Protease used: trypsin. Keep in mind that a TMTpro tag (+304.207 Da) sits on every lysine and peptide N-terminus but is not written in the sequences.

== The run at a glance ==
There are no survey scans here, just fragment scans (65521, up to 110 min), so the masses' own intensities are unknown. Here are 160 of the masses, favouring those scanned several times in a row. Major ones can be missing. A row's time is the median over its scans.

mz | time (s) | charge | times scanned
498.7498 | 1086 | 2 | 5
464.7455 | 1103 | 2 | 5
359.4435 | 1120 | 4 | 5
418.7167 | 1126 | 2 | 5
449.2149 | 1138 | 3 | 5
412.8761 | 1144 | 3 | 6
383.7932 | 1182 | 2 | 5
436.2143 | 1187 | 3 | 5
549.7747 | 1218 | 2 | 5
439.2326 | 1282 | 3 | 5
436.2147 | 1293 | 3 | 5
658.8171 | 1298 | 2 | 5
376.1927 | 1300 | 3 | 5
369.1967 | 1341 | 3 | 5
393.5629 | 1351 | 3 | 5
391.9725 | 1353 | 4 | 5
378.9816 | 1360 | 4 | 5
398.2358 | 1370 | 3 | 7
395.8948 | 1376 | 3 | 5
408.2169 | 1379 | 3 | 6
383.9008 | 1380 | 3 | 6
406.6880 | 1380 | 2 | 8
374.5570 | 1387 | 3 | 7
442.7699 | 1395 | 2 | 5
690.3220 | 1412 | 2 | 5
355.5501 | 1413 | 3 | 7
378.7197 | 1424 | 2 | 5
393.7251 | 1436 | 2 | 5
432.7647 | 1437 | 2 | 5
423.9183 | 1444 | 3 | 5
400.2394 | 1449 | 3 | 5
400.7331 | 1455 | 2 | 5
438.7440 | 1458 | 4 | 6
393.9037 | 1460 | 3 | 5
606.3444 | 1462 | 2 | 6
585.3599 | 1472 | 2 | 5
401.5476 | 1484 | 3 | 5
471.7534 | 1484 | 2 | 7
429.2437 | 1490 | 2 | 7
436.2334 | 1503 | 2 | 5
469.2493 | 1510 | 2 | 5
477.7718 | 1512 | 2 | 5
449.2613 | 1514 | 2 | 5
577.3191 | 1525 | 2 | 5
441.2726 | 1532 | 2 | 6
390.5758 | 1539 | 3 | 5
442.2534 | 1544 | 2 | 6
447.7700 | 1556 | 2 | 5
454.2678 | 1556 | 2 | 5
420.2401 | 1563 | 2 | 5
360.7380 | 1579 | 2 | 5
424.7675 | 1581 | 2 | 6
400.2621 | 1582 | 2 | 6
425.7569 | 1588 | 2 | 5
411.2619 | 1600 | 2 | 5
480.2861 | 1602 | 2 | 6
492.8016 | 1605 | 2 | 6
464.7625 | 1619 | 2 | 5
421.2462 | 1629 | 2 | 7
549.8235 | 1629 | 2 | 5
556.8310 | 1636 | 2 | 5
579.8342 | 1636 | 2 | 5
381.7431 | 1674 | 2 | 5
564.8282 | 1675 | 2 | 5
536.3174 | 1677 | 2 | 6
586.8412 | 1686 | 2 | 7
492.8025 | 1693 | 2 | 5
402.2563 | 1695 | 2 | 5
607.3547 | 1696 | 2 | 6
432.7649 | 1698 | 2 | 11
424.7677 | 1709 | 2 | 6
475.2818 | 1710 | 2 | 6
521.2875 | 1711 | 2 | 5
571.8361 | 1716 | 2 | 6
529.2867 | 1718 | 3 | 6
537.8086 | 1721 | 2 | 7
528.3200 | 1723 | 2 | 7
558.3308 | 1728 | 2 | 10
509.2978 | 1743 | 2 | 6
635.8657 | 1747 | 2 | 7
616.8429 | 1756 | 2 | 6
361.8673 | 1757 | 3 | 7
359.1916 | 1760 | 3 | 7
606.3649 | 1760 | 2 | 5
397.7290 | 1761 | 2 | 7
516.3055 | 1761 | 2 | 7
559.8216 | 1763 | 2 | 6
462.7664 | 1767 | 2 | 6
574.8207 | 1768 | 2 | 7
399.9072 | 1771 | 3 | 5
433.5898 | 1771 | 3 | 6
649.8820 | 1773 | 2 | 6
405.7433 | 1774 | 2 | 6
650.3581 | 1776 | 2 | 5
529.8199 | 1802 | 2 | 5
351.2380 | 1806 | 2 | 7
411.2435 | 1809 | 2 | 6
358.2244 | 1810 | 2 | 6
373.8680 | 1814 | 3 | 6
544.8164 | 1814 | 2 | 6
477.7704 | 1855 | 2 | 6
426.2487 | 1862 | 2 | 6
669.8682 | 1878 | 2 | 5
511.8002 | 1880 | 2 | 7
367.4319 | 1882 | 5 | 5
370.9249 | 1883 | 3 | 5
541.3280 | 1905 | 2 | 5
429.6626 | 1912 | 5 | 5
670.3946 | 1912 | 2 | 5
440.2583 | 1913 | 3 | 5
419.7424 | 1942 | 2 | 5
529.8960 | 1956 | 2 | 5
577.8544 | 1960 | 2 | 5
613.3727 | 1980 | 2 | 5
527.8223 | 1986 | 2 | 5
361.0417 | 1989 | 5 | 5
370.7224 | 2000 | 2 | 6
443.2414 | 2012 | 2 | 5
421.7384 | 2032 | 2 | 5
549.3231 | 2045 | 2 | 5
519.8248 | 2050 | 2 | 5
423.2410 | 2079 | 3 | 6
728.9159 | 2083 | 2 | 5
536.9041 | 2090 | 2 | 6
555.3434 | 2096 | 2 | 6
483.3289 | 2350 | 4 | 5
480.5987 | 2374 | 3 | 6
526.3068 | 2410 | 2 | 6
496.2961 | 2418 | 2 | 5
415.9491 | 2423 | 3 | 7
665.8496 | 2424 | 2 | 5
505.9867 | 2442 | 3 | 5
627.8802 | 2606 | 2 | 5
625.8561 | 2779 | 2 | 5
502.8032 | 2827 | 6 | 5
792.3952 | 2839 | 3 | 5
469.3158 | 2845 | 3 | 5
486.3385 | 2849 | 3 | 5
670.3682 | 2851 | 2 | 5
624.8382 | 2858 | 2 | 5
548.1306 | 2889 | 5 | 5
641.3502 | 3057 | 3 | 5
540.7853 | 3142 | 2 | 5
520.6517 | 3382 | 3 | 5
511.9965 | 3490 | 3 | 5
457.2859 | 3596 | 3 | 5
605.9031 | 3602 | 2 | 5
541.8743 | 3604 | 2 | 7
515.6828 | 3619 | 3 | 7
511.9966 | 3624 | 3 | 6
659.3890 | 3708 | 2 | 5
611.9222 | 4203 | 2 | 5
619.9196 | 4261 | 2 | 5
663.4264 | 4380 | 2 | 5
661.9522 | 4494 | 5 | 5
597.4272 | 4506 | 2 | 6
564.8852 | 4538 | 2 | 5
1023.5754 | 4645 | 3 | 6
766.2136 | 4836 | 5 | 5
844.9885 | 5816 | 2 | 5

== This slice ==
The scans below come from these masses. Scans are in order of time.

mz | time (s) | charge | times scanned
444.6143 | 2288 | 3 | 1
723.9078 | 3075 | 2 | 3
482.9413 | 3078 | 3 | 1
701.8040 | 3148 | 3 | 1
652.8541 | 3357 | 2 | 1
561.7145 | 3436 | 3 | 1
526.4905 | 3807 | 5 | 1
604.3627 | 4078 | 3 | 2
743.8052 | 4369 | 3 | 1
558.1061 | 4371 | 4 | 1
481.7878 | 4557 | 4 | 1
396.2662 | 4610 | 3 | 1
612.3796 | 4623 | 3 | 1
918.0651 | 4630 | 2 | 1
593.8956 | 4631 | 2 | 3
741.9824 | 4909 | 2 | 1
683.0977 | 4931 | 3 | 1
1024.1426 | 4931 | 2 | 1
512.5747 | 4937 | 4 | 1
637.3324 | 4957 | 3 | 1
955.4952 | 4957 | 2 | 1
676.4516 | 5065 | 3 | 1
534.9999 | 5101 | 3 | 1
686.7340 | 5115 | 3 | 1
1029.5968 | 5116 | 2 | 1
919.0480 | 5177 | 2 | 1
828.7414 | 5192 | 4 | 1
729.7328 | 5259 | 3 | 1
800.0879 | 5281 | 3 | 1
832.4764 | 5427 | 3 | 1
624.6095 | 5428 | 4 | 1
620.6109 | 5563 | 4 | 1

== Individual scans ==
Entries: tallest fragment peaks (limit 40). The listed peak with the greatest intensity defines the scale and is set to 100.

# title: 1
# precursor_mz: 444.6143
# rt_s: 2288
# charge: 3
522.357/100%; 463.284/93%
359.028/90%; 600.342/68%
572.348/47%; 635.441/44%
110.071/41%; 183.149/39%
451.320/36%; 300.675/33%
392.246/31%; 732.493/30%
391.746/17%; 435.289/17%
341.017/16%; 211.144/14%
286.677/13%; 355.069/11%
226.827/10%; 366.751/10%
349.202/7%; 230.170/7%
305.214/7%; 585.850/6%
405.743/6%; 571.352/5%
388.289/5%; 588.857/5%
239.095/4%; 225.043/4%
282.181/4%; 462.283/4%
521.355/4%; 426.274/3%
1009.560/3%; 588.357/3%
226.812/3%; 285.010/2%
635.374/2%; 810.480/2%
Ions assigned:
110.071,imm. H
183.149,int(PL-CO)
211.144,int(PL)
282.181,int(PLA)
300.675,b(3)++
305.214,tag ion
349.202,b(4)++
366.751,y(4)++
392.246,b(1)
405.743,b(5)++
451.320,y(1)
462.283,y(6)-NH3++
463.284,b(2)
522.357,y(2)
572.348,a(3)
600.342,b(3)
635.441,y(3)
732.493,y(4)
810.480,b(5)
Sequences that fit: {"SAHPLAK": 0.99}

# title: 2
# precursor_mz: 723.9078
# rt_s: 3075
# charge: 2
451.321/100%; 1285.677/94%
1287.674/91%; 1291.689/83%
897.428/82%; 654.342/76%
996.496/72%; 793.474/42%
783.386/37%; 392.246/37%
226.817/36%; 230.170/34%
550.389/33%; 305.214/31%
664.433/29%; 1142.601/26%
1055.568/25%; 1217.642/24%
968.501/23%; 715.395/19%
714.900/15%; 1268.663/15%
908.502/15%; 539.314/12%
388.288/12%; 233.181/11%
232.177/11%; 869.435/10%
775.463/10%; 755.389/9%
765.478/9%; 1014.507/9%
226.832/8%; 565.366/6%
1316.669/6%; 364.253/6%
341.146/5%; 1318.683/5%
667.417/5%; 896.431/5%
Ions assigned:
305.214,tag ion
364.253,a(1)
392.246,b(1)
451.321,y(1)
539.314,b(2)
550.389,y(2)
654.342,b(3)
664.433,y(3)
714.900,precursor-H2O++
715.395,precursor-NH3++
755.389,a(4)
775.463,y(4)-H2O
783.386,b(4)
793.474,y(4)
869.435,a(5)
897.428,b(5)
908.502,y(5)
968.501,a(6)
996.496,b(6)
1055.568,y(6)
Sequences that fit: {"SFDENVK": 0.99}

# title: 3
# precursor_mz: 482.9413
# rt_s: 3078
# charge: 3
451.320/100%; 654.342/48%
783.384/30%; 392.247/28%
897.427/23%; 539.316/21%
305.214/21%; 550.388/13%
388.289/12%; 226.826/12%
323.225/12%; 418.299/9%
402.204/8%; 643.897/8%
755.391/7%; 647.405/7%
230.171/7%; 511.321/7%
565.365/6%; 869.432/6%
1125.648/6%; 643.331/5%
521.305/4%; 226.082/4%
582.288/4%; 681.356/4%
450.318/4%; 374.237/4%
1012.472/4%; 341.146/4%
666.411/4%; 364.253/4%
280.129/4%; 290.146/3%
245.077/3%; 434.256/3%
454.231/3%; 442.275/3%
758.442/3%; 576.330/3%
The same neutral mass as scan 2, in a different charge state and at about the same time. Shared peaks include scan 2's b(1), b(2), b(3), b(4), b(5), y(1) and y(2).
Ions assigned:
245.077,int(DE)
305.214,tag ion
364.253,a(1)
392.247,b(1)
451.320,y(1)
511.321,a(2)
521.305,b(2)-H2O
539.316,b(2)
550.388,y(2)
647.405,y(3)-NH3
654.342,b(3)
755.391,a(4)
783.384,b(4)
869.432,a(5)
897.427,b(5)
Sequences that fit: {"SFDENVK": 0.99}

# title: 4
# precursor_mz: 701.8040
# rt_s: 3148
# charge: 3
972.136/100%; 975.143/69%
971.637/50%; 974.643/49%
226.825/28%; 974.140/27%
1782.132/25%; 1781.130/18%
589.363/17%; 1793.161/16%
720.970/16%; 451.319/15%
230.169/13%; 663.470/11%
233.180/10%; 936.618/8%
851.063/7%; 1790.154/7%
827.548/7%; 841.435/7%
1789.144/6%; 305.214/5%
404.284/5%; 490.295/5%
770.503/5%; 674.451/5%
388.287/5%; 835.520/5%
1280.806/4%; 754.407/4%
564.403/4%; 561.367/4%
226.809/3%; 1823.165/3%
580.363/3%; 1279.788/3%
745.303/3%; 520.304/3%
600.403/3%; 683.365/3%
Ions assigned:
305.214,tag ion
404.284,b(1)
451.319,y(1)
564.403,y(2)
663.470,y(3)
720.970,b(5)++
770.503,b(6)++
835.520,y(5)
Sequences that fit: {"VKKGDVLK": 0.90}

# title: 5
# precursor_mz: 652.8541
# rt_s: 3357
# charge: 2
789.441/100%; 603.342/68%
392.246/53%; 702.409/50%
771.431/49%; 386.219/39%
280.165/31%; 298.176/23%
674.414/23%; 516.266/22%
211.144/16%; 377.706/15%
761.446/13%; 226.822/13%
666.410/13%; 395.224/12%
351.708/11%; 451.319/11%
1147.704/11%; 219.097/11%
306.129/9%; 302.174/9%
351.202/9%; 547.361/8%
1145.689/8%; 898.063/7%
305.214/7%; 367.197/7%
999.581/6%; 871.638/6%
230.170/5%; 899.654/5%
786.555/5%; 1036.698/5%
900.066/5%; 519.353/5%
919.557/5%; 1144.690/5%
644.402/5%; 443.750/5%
Ions assigned:
211.144,int(PL)
219.097,y(2)
280.165,int(SPL-H2O)
298.176,int(SPL)
305.214,tag ion
306.129,y(3)
392.246,b(1)
516.266,y(5)
603.342,b(3)
674.414,a(4)
702.409,b(4)
761.446,a(5)
771.431,b(5)-H2O
789.441,b(5)
999.581,b(7)
Sequences that fit: {"SPNVSPLSAE": 0.99}
Looks chimeric with: RVILLHGPVGSAK, charge 3, m/z 652.42; its peaks: y(1) 451.319, y(4) 666.410, b(4) 786.555, y(7) 919.557, b(6) 1036.698

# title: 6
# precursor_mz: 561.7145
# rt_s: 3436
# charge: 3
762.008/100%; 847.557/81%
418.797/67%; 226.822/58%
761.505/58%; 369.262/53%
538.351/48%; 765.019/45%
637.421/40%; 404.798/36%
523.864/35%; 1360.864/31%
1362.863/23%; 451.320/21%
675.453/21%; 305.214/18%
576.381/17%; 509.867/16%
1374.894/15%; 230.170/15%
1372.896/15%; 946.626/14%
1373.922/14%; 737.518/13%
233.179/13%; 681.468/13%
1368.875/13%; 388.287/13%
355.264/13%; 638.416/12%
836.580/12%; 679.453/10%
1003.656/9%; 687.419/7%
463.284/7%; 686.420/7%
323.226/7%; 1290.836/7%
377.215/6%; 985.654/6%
Ions assigned:
305.214,tag ion
369.262,b(1)++
418.797,b(2)++
451.320,y(1)
523.864,b(4)++
538.351,y(2)
637.421,y(3)
737.518,b(1)
836.580,b(2)
847.557,y(5)
946.626,y(6)
Sequences that fit: {"KVPIVSK": 0.99}

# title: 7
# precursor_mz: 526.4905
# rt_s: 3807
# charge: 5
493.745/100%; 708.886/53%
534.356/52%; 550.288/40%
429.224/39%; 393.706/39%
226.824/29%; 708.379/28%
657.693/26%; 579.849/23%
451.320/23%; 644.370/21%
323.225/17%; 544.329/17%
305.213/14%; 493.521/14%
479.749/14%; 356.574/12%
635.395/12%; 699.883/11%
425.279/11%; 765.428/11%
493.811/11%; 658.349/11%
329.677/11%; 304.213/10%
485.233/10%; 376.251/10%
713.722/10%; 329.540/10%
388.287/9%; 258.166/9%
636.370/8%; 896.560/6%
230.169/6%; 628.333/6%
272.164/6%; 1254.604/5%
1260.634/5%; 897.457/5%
Ions assigned:
272.164,b(2)++
304.213,y(2)++
305.213,tag ion
329.540,y(5)+++
329.677,b(3)++
393.706,b(4)++
425.279,y(4)++
429.224,b(5)++
485.233,b(6)-NH3++
493.745,b(6)++
493.811,y(5)++
544.329,y(6)++
550.288,b(7)++
579.849,y(7)++
644.370,y(8)++
657.693,y(14)+++
658.349,b(3)
699.883,y(9)-H2O++
708.886,y(9)++
765.428,y(10)++
Sequences that fit: {"THDQAELIEEATHLEKR": 0.99}

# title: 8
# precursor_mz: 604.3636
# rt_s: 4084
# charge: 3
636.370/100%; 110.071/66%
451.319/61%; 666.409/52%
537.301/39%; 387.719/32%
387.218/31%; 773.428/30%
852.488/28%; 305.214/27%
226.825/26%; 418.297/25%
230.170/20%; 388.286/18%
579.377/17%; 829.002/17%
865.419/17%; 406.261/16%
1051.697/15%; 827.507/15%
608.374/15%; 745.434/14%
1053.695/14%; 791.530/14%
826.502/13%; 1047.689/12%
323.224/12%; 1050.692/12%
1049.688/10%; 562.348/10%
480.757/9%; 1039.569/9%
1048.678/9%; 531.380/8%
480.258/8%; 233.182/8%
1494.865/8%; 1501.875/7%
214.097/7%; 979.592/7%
Ions assigned: no ion series assigned
Sequences that fit: unidentified

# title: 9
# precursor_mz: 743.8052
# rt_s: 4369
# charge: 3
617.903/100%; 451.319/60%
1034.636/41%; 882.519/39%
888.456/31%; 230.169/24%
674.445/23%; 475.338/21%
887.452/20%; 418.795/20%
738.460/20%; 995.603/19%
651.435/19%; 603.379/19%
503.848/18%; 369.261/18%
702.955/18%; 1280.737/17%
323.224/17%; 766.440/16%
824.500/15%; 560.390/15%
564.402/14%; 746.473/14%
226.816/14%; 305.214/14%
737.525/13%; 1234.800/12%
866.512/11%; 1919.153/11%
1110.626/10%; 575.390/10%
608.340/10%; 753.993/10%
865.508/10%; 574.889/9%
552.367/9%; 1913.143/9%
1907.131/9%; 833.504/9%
Ions assigned:
305.214,tag ion
369.261,b(1)++
418.795,b(2)++
451.319,y(1)
475.338,b(3)++
503.848,b(4)++
560.390,b(5)++
564.402,y(2)
617.903,b(6)++
651.435,y(3)
674.445,b(7)++
702.955,b(8)++
738.460,y(4)
746.473,b(9)++
824.500,b(11)-H2O++
833.504,b(11)++
882.519,y(6)
995.603,y(7)
1110.626,y(8)
1234.800,b(6)
1280.737,y(10)
Sequences that fit: {"KVIGLDIGSSSIK": 0.99}

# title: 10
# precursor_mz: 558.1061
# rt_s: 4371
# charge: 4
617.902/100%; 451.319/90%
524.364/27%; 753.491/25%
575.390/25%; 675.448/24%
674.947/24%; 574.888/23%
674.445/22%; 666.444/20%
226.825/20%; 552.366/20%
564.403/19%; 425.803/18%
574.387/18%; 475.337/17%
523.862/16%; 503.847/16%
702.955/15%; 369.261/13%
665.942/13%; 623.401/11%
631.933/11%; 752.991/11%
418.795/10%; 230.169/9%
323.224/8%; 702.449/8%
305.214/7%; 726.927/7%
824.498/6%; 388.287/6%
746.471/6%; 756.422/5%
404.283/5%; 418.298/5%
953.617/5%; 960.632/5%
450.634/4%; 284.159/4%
The same neutral mass as scan 9, in a different charge state and at about the same time. The peaks in common include that scan's b(3)++, b(4)++, b(6)++, b(7)++, b(8)++, b(9)++, y(1) and y(2).
Ions assigned:
305.214,tag ion
369.261,b(1)++
418.795,b(2)++
451.319,y(1)
475.337,b(3)++
503.847,b(4)++
564.403,y(2)
617.902,b(6)++
674.445,b(7)++
674.947,b(7)++ isotope
675.448,b(7)++ 2nd isotope
702.955,b(8)++
746.471,b(9)++
824.498,b(11)-H2O++
Sequences that fit: {"KVIGLDIGSSSIK": 0.99}

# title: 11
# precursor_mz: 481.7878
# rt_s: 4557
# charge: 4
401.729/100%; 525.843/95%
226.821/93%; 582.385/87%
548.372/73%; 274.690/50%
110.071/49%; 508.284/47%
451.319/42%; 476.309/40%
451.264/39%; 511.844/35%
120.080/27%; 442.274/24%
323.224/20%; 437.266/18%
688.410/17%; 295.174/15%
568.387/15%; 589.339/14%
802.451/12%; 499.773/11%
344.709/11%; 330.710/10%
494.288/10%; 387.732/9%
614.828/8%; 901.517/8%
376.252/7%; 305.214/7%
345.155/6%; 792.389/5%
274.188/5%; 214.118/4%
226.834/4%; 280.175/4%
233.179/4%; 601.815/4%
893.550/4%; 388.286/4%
Ions assigned:
110.071,imm. H
120.080,imm. F
214.118,int(VN)
274.690,y(2)++
295.174,b(2)++
305.214,tag ion
344.709,b(3)++
401.729,b(4)++
442.274,b(1)
451.264,b(5)++
451.319,y(1)
499.773,b(6)-NH3++
508.284,b(6)++
548.372,y(2)
589.339,b(2)
688.410,b(3)
802.451,b(4)
901.517,b(5)
Sequences that fit: {"HFVNVNFTLPK": 0.99}

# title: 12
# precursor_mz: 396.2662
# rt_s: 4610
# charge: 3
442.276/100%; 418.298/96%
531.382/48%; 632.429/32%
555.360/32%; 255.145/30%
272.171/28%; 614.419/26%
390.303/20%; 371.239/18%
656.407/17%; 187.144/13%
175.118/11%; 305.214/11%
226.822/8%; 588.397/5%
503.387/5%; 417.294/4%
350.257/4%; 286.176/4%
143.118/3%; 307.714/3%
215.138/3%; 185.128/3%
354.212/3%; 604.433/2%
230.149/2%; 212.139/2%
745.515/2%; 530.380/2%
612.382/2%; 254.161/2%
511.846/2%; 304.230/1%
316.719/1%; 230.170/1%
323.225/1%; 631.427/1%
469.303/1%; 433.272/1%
Ions assigned:
175.118,y(1)
185.128,int(IA)
187.144,int(IT-CO)
215.138,int(IT)
254.161,y(2)-H2O
255.145,y(2)-NH3
272.171,y(2)
286.176,int(TIA)
305.214,tag ion
354.212,y(3)-NH3
371.239,y(3)
390.303,a(1)
418.298,b(1)
442.276,y(4)
503.387,a(2)
531.382,b(2)
555.360,y(5)
604.433,a(3)
614.419,b(3)-H2O
632.429,b(3)
656.407,y(6)
745.515,b(4)
Sequences that fit: {"LITIAVPR": 0.99}

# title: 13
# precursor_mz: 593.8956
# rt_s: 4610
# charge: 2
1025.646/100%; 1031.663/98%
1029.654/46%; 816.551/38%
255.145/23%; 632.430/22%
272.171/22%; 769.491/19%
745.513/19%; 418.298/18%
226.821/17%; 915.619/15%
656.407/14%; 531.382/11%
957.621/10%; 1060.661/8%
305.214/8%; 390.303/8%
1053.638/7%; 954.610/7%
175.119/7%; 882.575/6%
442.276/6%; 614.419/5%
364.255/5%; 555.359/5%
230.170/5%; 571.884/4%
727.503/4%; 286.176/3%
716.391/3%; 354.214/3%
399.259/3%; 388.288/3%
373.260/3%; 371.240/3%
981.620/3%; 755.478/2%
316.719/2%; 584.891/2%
Same neutral mass as scan 12, at another charge and at about the same time. Shared peaks include that scan's b(3), b(4), y(1), y(2), y(3), y(4), y(5) and y(6).
Ions assigned:
175.119,y(1)
255.145,y(2)-NH3
272.171,y(2)
286.176,int(TIA)
305.214,tag ion
354.214,y(3)-NH3
371.240,y(3)
390.303,a(1)
399.259,int(ITIA)
418.298,b(1)
442.276,y(4)
531.382,b(2)
555.359,y(5)
584.891,precursor-H2O++
614.419,b(3)-H2O
632.430,b(3)
656.407,y(6)
727.503,b(4)-H2O
745.513,b(4)
769.491,y(7)
816.551,b(5)
915.619,b(6)
Sequences that fit: {"LITIAVPR": 0.99}

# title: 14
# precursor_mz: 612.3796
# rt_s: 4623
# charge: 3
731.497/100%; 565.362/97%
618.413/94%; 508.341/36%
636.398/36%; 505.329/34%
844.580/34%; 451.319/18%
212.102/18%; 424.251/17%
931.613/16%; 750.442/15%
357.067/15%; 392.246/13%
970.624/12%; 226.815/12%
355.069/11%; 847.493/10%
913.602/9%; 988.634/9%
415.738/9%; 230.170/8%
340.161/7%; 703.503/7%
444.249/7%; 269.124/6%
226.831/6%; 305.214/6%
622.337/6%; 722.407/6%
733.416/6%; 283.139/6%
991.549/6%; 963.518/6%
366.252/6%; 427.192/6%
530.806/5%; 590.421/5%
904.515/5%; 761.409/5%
Ions assigned:
212.102,int(PN)
269.124,int(GPN)
283.139,int(PNA)
305.214,tag ion
340.161,int(GPNA)
392.246,b(1)
415.738,y(6)-NH3++
424.251,y(6)++
444.249,y(7)-NH3++
451.319,y(1)
505.329,b(2)
508.341,y(2)
565.362,y(3)
590.421,a(3)
618.413,b(3)
636.398,y(4)
703.503,a(4)
731.497,b(4)
733.416,y(5)-NH3
750.442,y(5)
844.580,b(5)
847.493,y(6)
904.515,y(7)
913.602,b(6)-H2O
931.613,b(6)
970.624,b(7)-H2O
988.634,b(7)
991.549,y(8)
Sequences that fit: {"SILLLSGPNAGGK": 0.99}

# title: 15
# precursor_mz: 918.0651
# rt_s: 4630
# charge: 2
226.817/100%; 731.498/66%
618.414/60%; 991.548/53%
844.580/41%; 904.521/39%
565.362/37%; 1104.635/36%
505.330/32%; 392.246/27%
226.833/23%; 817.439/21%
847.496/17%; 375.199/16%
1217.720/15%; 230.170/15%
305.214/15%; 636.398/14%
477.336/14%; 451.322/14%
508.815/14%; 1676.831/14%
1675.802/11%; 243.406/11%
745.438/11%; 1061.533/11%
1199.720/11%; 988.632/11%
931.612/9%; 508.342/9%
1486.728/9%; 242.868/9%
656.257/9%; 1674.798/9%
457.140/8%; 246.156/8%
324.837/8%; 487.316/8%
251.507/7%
Same neutral mass as scan 14, at another charge and at about the same time. Recurring here: that scan's b(7), y(1), y(2), y(3), y(4), y(6), y(7) and y(8).
Ions assigned:
305.214,tag ion
392.246,b(1)
451.322,y(1)
477.336,a(2)
487.316,b(2)-H2O
505.330,b(2)
508.342,y(2)
565.362,y(3)
618.414,b(3)
636.398,y(4)
731.498,b(4)
844.580,b(5)
847.496,y(6)
904.521,y(7)
931.612,b(6)
988.632,b(7)
991.548,y(8)
1104.635,y(9)
1199.720,b(9)
1217.720,y(10)
Sequences that fit: {"SILLLSGPNAGGK": 0.99}

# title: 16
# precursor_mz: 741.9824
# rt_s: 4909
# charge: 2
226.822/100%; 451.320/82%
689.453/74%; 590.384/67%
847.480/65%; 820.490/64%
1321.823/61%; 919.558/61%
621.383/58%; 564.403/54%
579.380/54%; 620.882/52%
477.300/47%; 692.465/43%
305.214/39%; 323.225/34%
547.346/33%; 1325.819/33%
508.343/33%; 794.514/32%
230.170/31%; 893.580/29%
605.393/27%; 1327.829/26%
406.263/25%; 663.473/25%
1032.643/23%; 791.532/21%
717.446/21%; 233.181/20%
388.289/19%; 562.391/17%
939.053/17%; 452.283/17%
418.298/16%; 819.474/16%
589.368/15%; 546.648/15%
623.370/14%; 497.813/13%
Ions assigned:
305.214,tag ion
406.263,b(1)
451.320,y(1)
477.300,b(2)
562.391,a(3)
564.403,y(2)
590.384,b(3)
663.473,y(3)
689.453,b(4)
794.514,y(4)
820.490,b(5)
893.580,y(5)
919.558,b(6)
1032.643,b(7)
Sequences that fit: {"TAIVMVLK": 0.99}

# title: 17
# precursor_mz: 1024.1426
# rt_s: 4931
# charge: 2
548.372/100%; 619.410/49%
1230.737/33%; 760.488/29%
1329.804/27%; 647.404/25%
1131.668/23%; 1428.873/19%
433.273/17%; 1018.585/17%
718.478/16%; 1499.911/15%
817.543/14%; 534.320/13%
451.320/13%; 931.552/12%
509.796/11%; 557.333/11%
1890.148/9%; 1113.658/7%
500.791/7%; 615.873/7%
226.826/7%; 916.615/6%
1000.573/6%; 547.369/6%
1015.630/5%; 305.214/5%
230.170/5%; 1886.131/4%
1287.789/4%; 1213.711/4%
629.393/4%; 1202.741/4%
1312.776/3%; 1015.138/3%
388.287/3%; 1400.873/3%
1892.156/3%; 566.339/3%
Ions assigned:
305.214,tag ion
433.273,b(1)
451.320,y(1)
534.320,b(2)
548.372,y(2)
619.410,y(3)
629.393,b(3)-H2O
647.404,b(3)
718.478,y(4)
760.488,b(4)
817.543,y(5)
916.615,y(6)
931.552,b(6)
1000.573,b(7)-H2O
1015.138,precursor-H2O++
1015.630,precursor-NH3++
1018.585,b(7)
1113.658,b(8)-H2O
1131.668,b(8)
1202.741,a(9)
1213.711,b(9)-NH3
1230.737,b(9)
1287.789,y(10)
1312.776,b(10)-NH3
1329.804,b(10)
1400.873,y(11)
1428.873,b(11)
1499.911,b(12)
Sequences that fit: {"QTLLGNSLVVVAPK": 0.99}

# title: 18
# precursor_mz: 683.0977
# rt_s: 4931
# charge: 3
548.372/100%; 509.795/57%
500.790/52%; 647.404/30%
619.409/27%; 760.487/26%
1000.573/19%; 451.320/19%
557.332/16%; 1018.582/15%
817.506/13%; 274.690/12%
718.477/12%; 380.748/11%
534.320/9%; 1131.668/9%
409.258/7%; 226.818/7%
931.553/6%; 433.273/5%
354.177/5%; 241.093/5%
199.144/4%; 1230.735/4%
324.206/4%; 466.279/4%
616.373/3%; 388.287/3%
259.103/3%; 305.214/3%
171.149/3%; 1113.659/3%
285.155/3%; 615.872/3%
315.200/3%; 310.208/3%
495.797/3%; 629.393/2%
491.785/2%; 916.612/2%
The same neutral mass as scan 17, at another charge and at about the same time. Recurring here: that scan's b(7), b(8), b(9), y(1), y(2), y(3), y(4) and y(6).
Ions assigned:
171.149,int(VV-CO)
199.144,int(VV)
241.093,int(GNS-H2O)
259.103,int(GNS)
274.690,y(2)++
285.155,int(LGN)
305.214,tag ion
310.208,y(3)++
433.273,b(1)
451.320,y(1)
534.320,b(2)
548.372,y(2)
619.409,y(3)
629.393,b(3)-H2O
647.404,b(3)
718.477,y(4)
760.487,b(4)
817.506,b(5)
916.612,y(6)
931.553,b(6)
1000.573,b(7)-H2O
1018.582,b(7)
1113.659,b(8)-H2O
1131.668,b(8)
1230.735,b(9)
Sequences that fit: {"QTLLGNSLVVVAPK": 0.99}

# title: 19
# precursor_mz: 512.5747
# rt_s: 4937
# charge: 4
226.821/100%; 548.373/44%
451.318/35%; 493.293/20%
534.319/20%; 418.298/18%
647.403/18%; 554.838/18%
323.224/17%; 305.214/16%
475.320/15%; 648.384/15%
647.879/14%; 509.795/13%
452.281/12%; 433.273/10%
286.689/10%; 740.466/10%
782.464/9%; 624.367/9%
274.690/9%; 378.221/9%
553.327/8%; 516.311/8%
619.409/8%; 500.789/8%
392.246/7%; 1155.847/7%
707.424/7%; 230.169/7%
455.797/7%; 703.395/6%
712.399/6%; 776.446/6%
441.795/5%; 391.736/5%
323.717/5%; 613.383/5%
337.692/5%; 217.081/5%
Same neutral mass as scan 17, in a different charge state and at about the same time. Shared peaks include scan 17's b(1), b(2), b(3), y(1), y(2) and y(3).
Ions assigned:
274.690,y(2)++
305.214,tag ion
433.273,b(1)
451.318,y(1)
516.311,b(2)-H2O
534.319,b(2)
548.373,y(2)
619.409,y(3)
647.403,b(3)
Sequences that fit: {"QTLLGNSLVVVAPK": 0.90}

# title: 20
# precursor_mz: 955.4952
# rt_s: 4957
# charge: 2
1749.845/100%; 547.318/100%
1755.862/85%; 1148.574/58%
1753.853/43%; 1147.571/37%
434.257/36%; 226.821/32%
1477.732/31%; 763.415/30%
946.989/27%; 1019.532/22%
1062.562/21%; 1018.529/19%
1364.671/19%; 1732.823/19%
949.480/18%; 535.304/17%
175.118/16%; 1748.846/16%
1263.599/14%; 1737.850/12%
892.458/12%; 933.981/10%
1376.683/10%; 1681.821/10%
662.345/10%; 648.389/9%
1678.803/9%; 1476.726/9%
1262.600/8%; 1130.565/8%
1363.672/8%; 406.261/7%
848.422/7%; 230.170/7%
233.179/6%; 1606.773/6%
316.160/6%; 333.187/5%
Ions assigned:
175.118,y(1)
316.160,y(3)-NH3
333.187,y(3)
406.261,a(1)
434.257,b(1)
535.304,b(2)
547.318,y(5)
648.389,b(3)
662.345,y(6)
763.415,b(4)
848.422,y(7)
892.458,b(5)
946.989,precursor-NH3++
949.480,b(6)
1018.529,y(9)
1019.532,y(9) isotope
1062.562,b(7)
1147.571,y(10)
1262.600,y(11)
1363.672,b(9)
1476.726,y(13)
Sequences that fit: {"ETIDEGLWDTLSAR": 0.99}

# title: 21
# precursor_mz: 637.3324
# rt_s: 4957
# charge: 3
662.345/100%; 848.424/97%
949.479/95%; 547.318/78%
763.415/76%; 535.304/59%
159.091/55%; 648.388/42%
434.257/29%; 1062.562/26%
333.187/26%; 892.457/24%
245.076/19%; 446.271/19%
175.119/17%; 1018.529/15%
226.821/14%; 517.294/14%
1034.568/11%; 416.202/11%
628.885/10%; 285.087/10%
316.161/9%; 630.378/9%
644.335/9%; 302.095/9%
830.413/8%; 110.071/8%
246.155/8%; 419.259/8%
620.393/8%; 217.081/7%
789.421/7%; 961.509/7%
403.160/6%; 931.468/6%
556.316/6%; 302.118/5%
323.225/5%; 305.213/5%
Same neutral mass as scan 20, at another charge and at about the same time. Shared peaks include scan 20's b(6), b(7), y(1), y(3), y(5), y(6), y(7) and y(9).
Ions assigned:
159.091,imm. W
175.119,y(1)
217.081,int(DT)
245.076,int(DE)
246.155,y(2)
302.095,int(DEG)
305.213,tag ion
316.161,y(3)-NH3
333.187,y(3)
403.160,int(WDT)
416.202,y(7)-NH3++
434.257,b(1)
446.271,y(4)
517.294,b(2)-H2O
535.304,b(2)
547.318,y(5)
620.393,a(3)
630.378,b(3)-H2O
644.335,y(6)-H2O
648.388,b(3)
662.345,y(6)
763.415,b(4)
830.413,y(7)-H2O
848.424,y(7)
892.457,b(5)
931.468,b(6)-H2O
949.479,b(6)
961.509,y(8)
1018.529,y(9)
1034.568,a(7)
1062.562,b(7)
Sequences that fit: {"ETIDEGLWDTLSAR": 0.99}

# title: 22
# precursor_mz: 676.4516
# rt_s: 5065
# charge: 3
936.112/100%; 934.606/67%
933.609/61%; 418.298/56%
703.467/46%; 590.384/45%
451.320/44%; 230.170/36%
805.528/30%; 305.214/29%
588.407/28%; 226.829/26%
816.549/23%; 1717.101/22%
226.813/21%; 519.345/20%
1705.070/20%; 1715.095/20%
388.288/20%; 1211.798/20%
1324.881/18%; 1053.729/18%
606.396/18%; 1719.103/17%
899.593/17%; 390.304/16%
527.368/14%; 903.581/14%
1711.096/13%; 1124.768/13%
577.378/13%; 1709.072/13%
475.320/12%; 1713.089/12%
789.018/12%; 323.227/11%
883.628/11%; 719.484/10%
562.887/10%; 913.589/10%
Ions assigned:
305.214,tag ion
390.304,a(1)
418.298,b(1)
451.320,y(1)
519.345,b(2)
527.368,y(4)++
562.887,y(5)++
590.384,b(3)
606.396,y(6)++
703.467,b(4)
719.484,y(8)++
789.018,b(10)++
805.528,y(10)++
816.549,b(5)
883.628,y(2)
903.581,b(6)
1053.729,y(4)
1124.768,y(5)
1211.798,y(6)
1324.881,y(7)
Sequences that fit: {"LTAILSAGLKK": 0.99}

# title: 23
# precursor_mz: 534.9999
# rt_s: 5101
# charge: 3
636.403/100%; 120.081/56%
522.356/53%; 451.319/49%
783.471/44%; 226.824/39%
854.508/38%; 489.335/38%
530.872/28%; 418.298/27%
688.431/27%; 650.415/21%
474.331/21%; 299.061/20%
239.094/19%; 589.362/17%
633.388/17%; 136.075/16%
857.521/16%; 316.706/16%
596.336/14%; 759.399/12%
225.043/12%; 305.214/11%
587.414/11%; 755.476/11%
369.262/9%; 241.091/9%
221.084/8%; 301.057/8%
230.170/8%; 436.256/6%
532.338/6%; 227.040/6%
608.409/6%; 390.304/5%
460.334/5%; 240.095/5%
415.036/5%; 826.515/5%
Ions assigned:
120.081,imm. F
305.214,tag ion
390.304,a(1)
418.298,b(1)
451.319,y(1)
489.335,b(2)
522.356,y(2)
608.409,a(3)
633.388,y(3)-NH3
636.403,b(3)
650.415,y(3)
755.476,a(4)
783.471,b(4)
826.515,a(5)
854.508,b(5)
Sequences that fit: {"LAFFAVQAK": 0.99}

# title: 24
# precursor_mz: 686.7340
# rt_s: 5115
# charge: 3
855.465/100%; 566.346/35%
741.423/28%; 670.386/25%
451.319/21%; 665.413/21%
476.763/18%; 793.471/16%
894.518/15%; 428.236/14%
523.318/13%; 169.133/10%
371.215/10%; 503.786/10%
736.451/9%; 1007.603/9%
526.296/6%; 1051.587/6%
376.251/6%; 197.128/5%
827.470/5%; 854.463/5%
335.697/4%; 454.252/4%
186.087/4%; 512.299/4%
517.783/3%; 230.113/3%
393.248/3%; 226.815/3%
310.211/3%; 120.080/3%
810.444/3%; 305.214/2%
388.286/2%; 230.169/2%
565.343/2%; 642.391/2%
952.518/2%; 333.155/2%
Ions assigned:
120.080,imm. F
169.133,int(PV-CO)
186.087,int(AN)
197.128,int(PV)
230.113,int(TGA)
305.214,tag ion
310.211,int(PVL)
333.155,int(FAN)
376.251,b(1)
451.319,y(1)
523.318,b(2)
566.346,y(2)
642.391,a(3)
665.413,y(3)
670.386,b(3)
736.451,y(4)
741.423,b(4)
793.471,y(5)
827.470,a(5)
855.465,b(5)
894.518,y(6)
952.518,b(6)
1007.603,y(7)
1051.587,b(7)
Sequences that fit: {"AFFANPVLTGAVDK": 0.99}

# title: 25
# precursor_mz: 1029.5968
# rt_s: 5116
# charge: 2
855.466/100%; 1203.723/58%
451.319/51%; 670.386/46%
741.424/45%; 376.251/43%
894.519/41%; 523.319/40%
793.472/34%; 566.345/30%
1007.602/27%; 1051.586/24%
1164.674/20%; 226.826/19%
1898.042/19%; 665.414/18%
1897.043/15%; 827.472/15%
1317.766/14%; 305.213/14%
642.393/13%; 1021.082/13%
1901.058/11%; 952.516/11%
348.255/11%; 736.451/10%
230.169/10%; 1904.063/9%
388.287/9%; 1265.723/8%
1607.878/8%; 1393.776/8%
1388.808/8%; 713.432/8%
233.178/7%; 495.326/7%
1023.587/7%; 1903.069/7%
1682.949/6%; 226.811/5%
Same neutral mass as scan 24, in a different charge state and at about the same time. The peaks in common include scan 24's b(7), y(1), y(2), y(3), y(4), y(5), y(6) and y(7).
Ions assigned:
305.213,tag ion
348.255,a(1)
376.251,b(1)
451.319,y(1)
495.326,a(2)
523.319,b(2)
566.345,y(2)
642.393,a(3)
665.414,y(3)
670.386,b(3)
713.432,a(4)
736.451,y(4)
741.424,b(4)
793.472,y(5)
827.472,a(5)
855.466,b(5)
894.519,y(6)
952.516,b(6)
1007.602,y(7)
1021.082,precursor-NH3++
1023.587,a(7)
1051.586,b(7)
1164.674,b(8)
1203.723,y(9)
1265.723,b(9)
1317.766,y(10)
1388.808,y(11)
1393.776,b(11)
1607.878,b(13)
1682.949,y(13)
Sequences that fit: {"AFFANPVLTGAVDK": 0.99}

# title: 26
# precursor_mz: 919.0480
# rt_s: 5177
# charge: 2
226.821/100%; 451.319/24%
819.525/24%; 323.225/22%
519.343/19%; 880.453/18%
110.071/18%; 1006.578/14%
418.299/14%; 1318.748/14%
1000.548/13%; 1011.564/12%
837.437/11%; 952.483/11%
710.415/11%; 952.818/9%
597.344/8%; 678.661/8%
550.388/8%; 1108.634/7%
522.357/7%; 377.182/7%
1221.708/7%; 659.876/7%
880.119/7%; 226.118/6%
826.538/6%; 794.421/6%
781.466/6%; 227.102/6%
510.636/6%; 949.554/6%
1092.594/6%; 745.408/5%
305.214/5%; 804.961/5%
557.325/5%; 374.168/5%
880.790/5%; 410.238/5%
Ions assigned:
305.214,tag ion
418.299,b(1)
451.319,y(1)
519.343,b(2)
522.357,y(2)
659.876,y(9)++
710.415,y(10)++
826.538,b(5)
1011.564,y(6)
1221.708,y(8)
1318.748,y(9)
Sequences that fit: {"LTPPLPNFMAK": 0.99}

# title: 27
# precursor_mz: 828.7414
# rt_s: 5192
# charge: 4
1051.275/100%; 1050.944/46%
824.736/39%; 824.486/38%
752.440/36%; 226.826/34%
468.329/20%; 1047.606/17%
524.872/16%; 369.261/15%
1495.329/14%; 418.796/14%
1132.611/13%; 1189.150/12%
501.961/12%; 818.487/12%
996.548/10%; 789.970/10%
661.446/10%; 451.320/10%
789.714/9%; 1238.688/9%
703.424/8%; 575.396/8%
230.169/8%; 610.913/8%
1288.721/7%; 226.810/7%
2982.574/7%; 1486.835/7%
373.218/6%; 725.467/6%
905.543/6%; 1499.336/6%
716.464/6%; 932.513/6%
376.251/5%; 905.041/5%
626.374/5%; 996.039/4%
Ions assigned:
369.261,b(1)++
373.218,y(3)
418.796,b(2)++
468.329,b(3)++
501.961,y(10)+++
524.872,b(4)++
575.396,b(5)++
610.913,b(6)++
626.374,y(5)
716.464,b(8)-H2O++
725.467,b(8)++
752.440,y(10)++
824.486,precursor-NH3++++
824.736,precursor-NH3++++ isotope
905.041,b(11)++
905.543,b(11)++ isotope
996.039,y(14)++
996.548,y(14)++ isotope
1132.611,y(17)++
1189.150,y(18)++
1238.688,y(19)++
1486.835,y(10)-NH3
Sequences that fit: {"KVVITATQMLDSMIKNPRPTR": 0.99}

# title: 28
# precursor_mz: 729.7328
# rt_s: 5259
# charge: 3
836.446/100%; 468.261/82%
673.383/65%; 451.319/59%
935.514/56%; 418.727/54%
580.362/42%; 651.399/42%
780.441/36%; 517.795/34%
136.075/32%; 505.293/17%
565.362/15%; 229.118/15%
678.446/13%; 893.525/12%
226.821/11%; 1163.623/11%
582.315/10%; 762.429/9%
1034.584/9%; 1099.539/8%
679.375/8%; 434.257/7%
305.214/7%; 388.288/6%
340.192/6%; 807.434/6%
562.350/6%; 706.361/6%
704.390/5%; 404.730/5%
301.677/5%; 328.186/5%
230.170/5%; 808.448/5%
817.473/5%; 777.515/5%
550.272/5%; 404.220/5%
Ions assigned:
136.075,imm. Y
229.118,int(VE)
305.214,tag ion
328.186,int(VVE)
434.257,b(1)
451.319,y(1)
505.293,b(2)
562.350,y(2)-H2O
580.362,y(2)
651.399,y(3)
673.383,b(4)
762.429,y(4)-H2O
780.441,y(4)
808.448,a(5)
836.446,b(5)
893.525,y(5)
935.514,b(6)
1034.584,b(7)
1163.623,b(8)
Sequences that fit: {"EAPAYVVEMIEAEK": 0.99}

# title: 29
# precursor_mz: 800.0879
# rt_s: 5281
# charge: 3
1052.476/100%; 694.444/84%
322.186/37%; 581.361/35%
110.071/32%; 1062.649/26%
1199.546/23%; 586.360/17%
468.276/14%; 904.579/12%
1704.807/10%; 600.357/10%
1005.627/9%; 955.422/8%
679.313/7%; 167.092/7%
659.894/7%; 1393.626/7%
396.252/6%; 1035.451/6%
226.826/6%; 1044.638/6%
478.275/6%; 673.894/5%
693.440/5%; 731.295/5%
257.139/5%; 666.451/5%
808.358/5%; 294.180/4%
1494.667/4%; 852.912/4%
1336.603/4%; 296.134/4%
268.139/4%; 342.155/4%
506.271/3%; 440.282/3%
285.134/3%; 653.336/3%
Ions assigned:
110.071,imm. H
257.139,int(HF-CO)
285.134,int(HF)
296.134,int(TGH)
322.186,y(2)
342.155,int(GHF)
440.282,a(1)
468.276,b(1)
506.271,int(PLTGH)
581.361,b(2)
600.357,b(8)++
653.336,int(PLTGHF)
666.451,a(3)
673.894,b(9)++
679.313,y(5)
694.444,b(3)
731.295,int(PFEQND)
808.358,y(6)
852.912,y(14)++
904.579,b(5)
955.422,y(7)
1005.627,b(6)
1035.451,y(8)-NH3
1044.638,b(7)-H2O
1052.476,y(8)
1062.649,b(7)
1199.546,y(9)
1336.603,y(10)
1393.626,y(11)
1494.667,y(12)
1704.807,y(14)
Sequences that fit: {"YLLPLTGHFPFEQNDFR": 0.99}

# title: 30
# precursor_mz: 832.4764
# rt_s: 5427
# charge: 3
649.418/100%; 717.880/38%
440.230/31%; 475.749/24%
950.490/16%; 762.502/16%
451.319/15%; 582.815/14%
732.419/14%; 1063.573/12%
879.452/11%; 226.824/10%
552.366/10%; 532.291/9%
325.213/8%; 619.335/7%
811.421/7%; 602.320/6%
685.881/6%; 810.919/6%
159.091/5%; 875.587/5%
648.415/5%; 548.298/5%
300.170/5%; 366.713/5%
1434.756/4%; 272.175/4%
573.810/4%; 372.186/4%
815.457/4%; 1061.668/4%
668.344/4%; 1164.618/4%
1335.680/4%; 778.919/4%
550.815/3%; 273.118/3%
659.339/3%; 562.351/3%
Ions assigned:
159.091,imm. W
272.175,int(WL-CO)
273.118,int(TGN)
300.170,int(WL)
325.213,y(3)++
372.186,int(TGNV)
451.319,y(1)
548.298,b(2)
552.366,y(2)
619.335,b(3)
649.418,y(3)
732.419,b(4)
762.502,y(4)
815.457,b(5)-CH4SO
875.587,y(5)
879.452,b(5)
950.490,b(6)
1061.668,y(6)
1063.573,b(7)
1164.618,b(8)
1335.680,b(10)
1434.756,b(11)
Sequences that fit: {"QDALM(+15.99)ALTGNVWLIPTK": 0.99}

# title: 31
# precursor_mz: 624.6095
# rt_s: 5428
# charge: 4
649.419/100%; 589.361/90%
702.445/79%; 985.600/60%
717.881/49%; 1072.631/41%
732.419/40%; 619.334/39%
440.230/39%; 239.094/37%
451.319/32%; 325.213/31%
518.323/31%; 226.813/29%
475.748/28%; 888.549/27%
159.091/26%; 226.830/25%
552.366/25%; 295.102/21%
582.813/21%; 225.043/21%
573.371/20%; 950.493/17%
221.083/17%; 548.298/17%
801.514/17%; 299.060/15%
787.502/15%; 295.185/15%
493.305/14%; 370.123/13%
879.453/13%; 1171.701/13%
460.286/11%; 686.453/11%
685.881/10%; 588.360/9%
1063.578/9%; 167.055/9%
Same neutral mass as scan 30, in a different charge state and at about the same time. The peaks in common include scan 30's b(4), b(5), b(6), b(7), y(1), y(2), y(3) and y(3)++.
Ions assigned:
159.091,imm. W
325.213,y(3)++
451.319,y(1)
548.298,b(2)
552.366,y(2)
619.334,b(3)
649.419,y(3)
732.419,b(4)
879.453,b(5)
950.493,b(6)
1063.578,b(7)
Sequences that fit: {"QDALM(+15.99)ALTGNVWLIPTK": 0.99}
Looks chimeric with: NVAIVSPTTLLATLR, charge 3, m/z 625.05; its peaks: y(4) 460.286, b(2) 518.323, y(5) 573.371, b(3) 589.361, y(6) 686.453, b(4) 702.445, y(7) 787.502, b(5) 801.514, b(6) 888.549, b(7) 985.600, y(10) 1072.631, y(11) 1171.701

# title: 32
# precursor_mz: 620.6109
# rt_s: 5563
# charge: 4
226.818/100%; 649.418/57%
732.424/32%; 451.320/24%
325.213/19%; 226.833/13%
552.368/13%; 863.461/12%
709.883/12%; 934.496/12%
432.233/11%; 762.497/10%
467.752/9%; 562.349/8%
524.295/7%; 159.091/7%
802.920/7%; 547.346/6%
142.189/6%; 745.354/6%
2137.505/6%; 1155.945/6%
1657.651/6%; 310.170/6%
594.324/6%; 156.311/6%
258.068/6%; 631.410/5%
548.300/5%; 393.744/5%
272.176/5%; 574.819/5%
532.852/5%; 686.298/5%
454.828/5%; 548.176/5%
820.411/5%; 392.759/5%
Compared with scan 30, the neutral mass is about 15.99 Da lighter. Recurring here: that scan's b(2), b(4), y(1), y(2), y(3), y(3)++ and y(4). Moved by the same mass: that scan's b(5) to 863.461, b(6) to 934.496.
Ions assigned:
159.091,imm. W
325.213,y(3)++
451.320,y(1)
548.300,b(2)
552.368,y(2)
631.410,y(3)-H2O
649.418,y(3)
732.424,b(4)
762.497,y(4)
863.461,b(5)
934.496,b(6)
Sequences that fit: {"QDALMALTGNVWLIPTK": 0.99}

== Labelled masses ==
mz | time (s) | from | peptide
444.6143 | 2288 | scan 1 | SAHPLAK
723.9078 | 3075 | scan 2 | SFDENVK
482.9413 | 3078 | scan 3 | SFDENVK
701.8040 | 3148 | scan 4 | VKKGDVLK
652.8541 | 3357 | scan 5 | SPNVSPLSAE
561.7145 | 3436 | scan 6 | KVPIVSK
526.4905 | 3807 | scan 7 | THDQAELIEEATHLEKR
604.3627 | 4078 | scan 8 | not assigned
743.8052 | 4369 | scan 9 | KVIGLDIGSSSIK
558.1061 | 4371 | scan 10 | KVIGLDIGSSSIK
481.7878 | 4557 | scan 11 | HFVNVNFTLPK
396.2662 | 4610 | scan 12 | LITIAVPR
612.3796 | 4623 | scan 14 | SILLLSGPNAGGK
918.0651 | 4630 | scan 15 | SILLLSGPNAGGK
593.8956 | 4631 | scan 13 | LITIAVPR
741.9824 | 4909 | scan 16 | TAIVMVLK
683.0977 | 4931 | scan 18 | QTLLGNSLVVVAPK
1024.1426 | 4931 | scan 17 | QTLLGNSLVVVAPK
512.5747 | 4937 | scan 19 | QTLLGNSLVVVAPK
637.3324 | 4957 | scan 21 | ETIDEGLWDTLSAR
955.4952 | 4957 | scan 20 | ETIDEGLWDTLSAR
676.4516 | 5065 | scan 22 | LTAILSAGLKK
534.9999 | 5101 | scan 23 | LAFFAVQAK
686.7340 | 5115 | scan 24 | AFFANPVLTGAVDK
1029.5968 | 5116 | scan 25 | AFFANPVLTGAVDK
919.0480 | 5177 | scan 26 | LTPPLPNFMAK
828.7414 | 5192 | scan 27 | KVVITATQMLDSMIKNPRPTR
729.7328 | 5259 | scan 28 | EAPAYVVEMIEAEK
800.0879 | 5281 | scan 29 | YLLPLTGHFPFEQNDFR
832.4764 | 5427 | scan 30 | QDALM(+15.99)ALTGNVWLIPTK
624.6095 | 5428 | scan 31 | QDALM(+15.99)ALTGNVWLIPTK
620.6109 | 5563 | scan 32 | QDALMALTGNVWLIPTK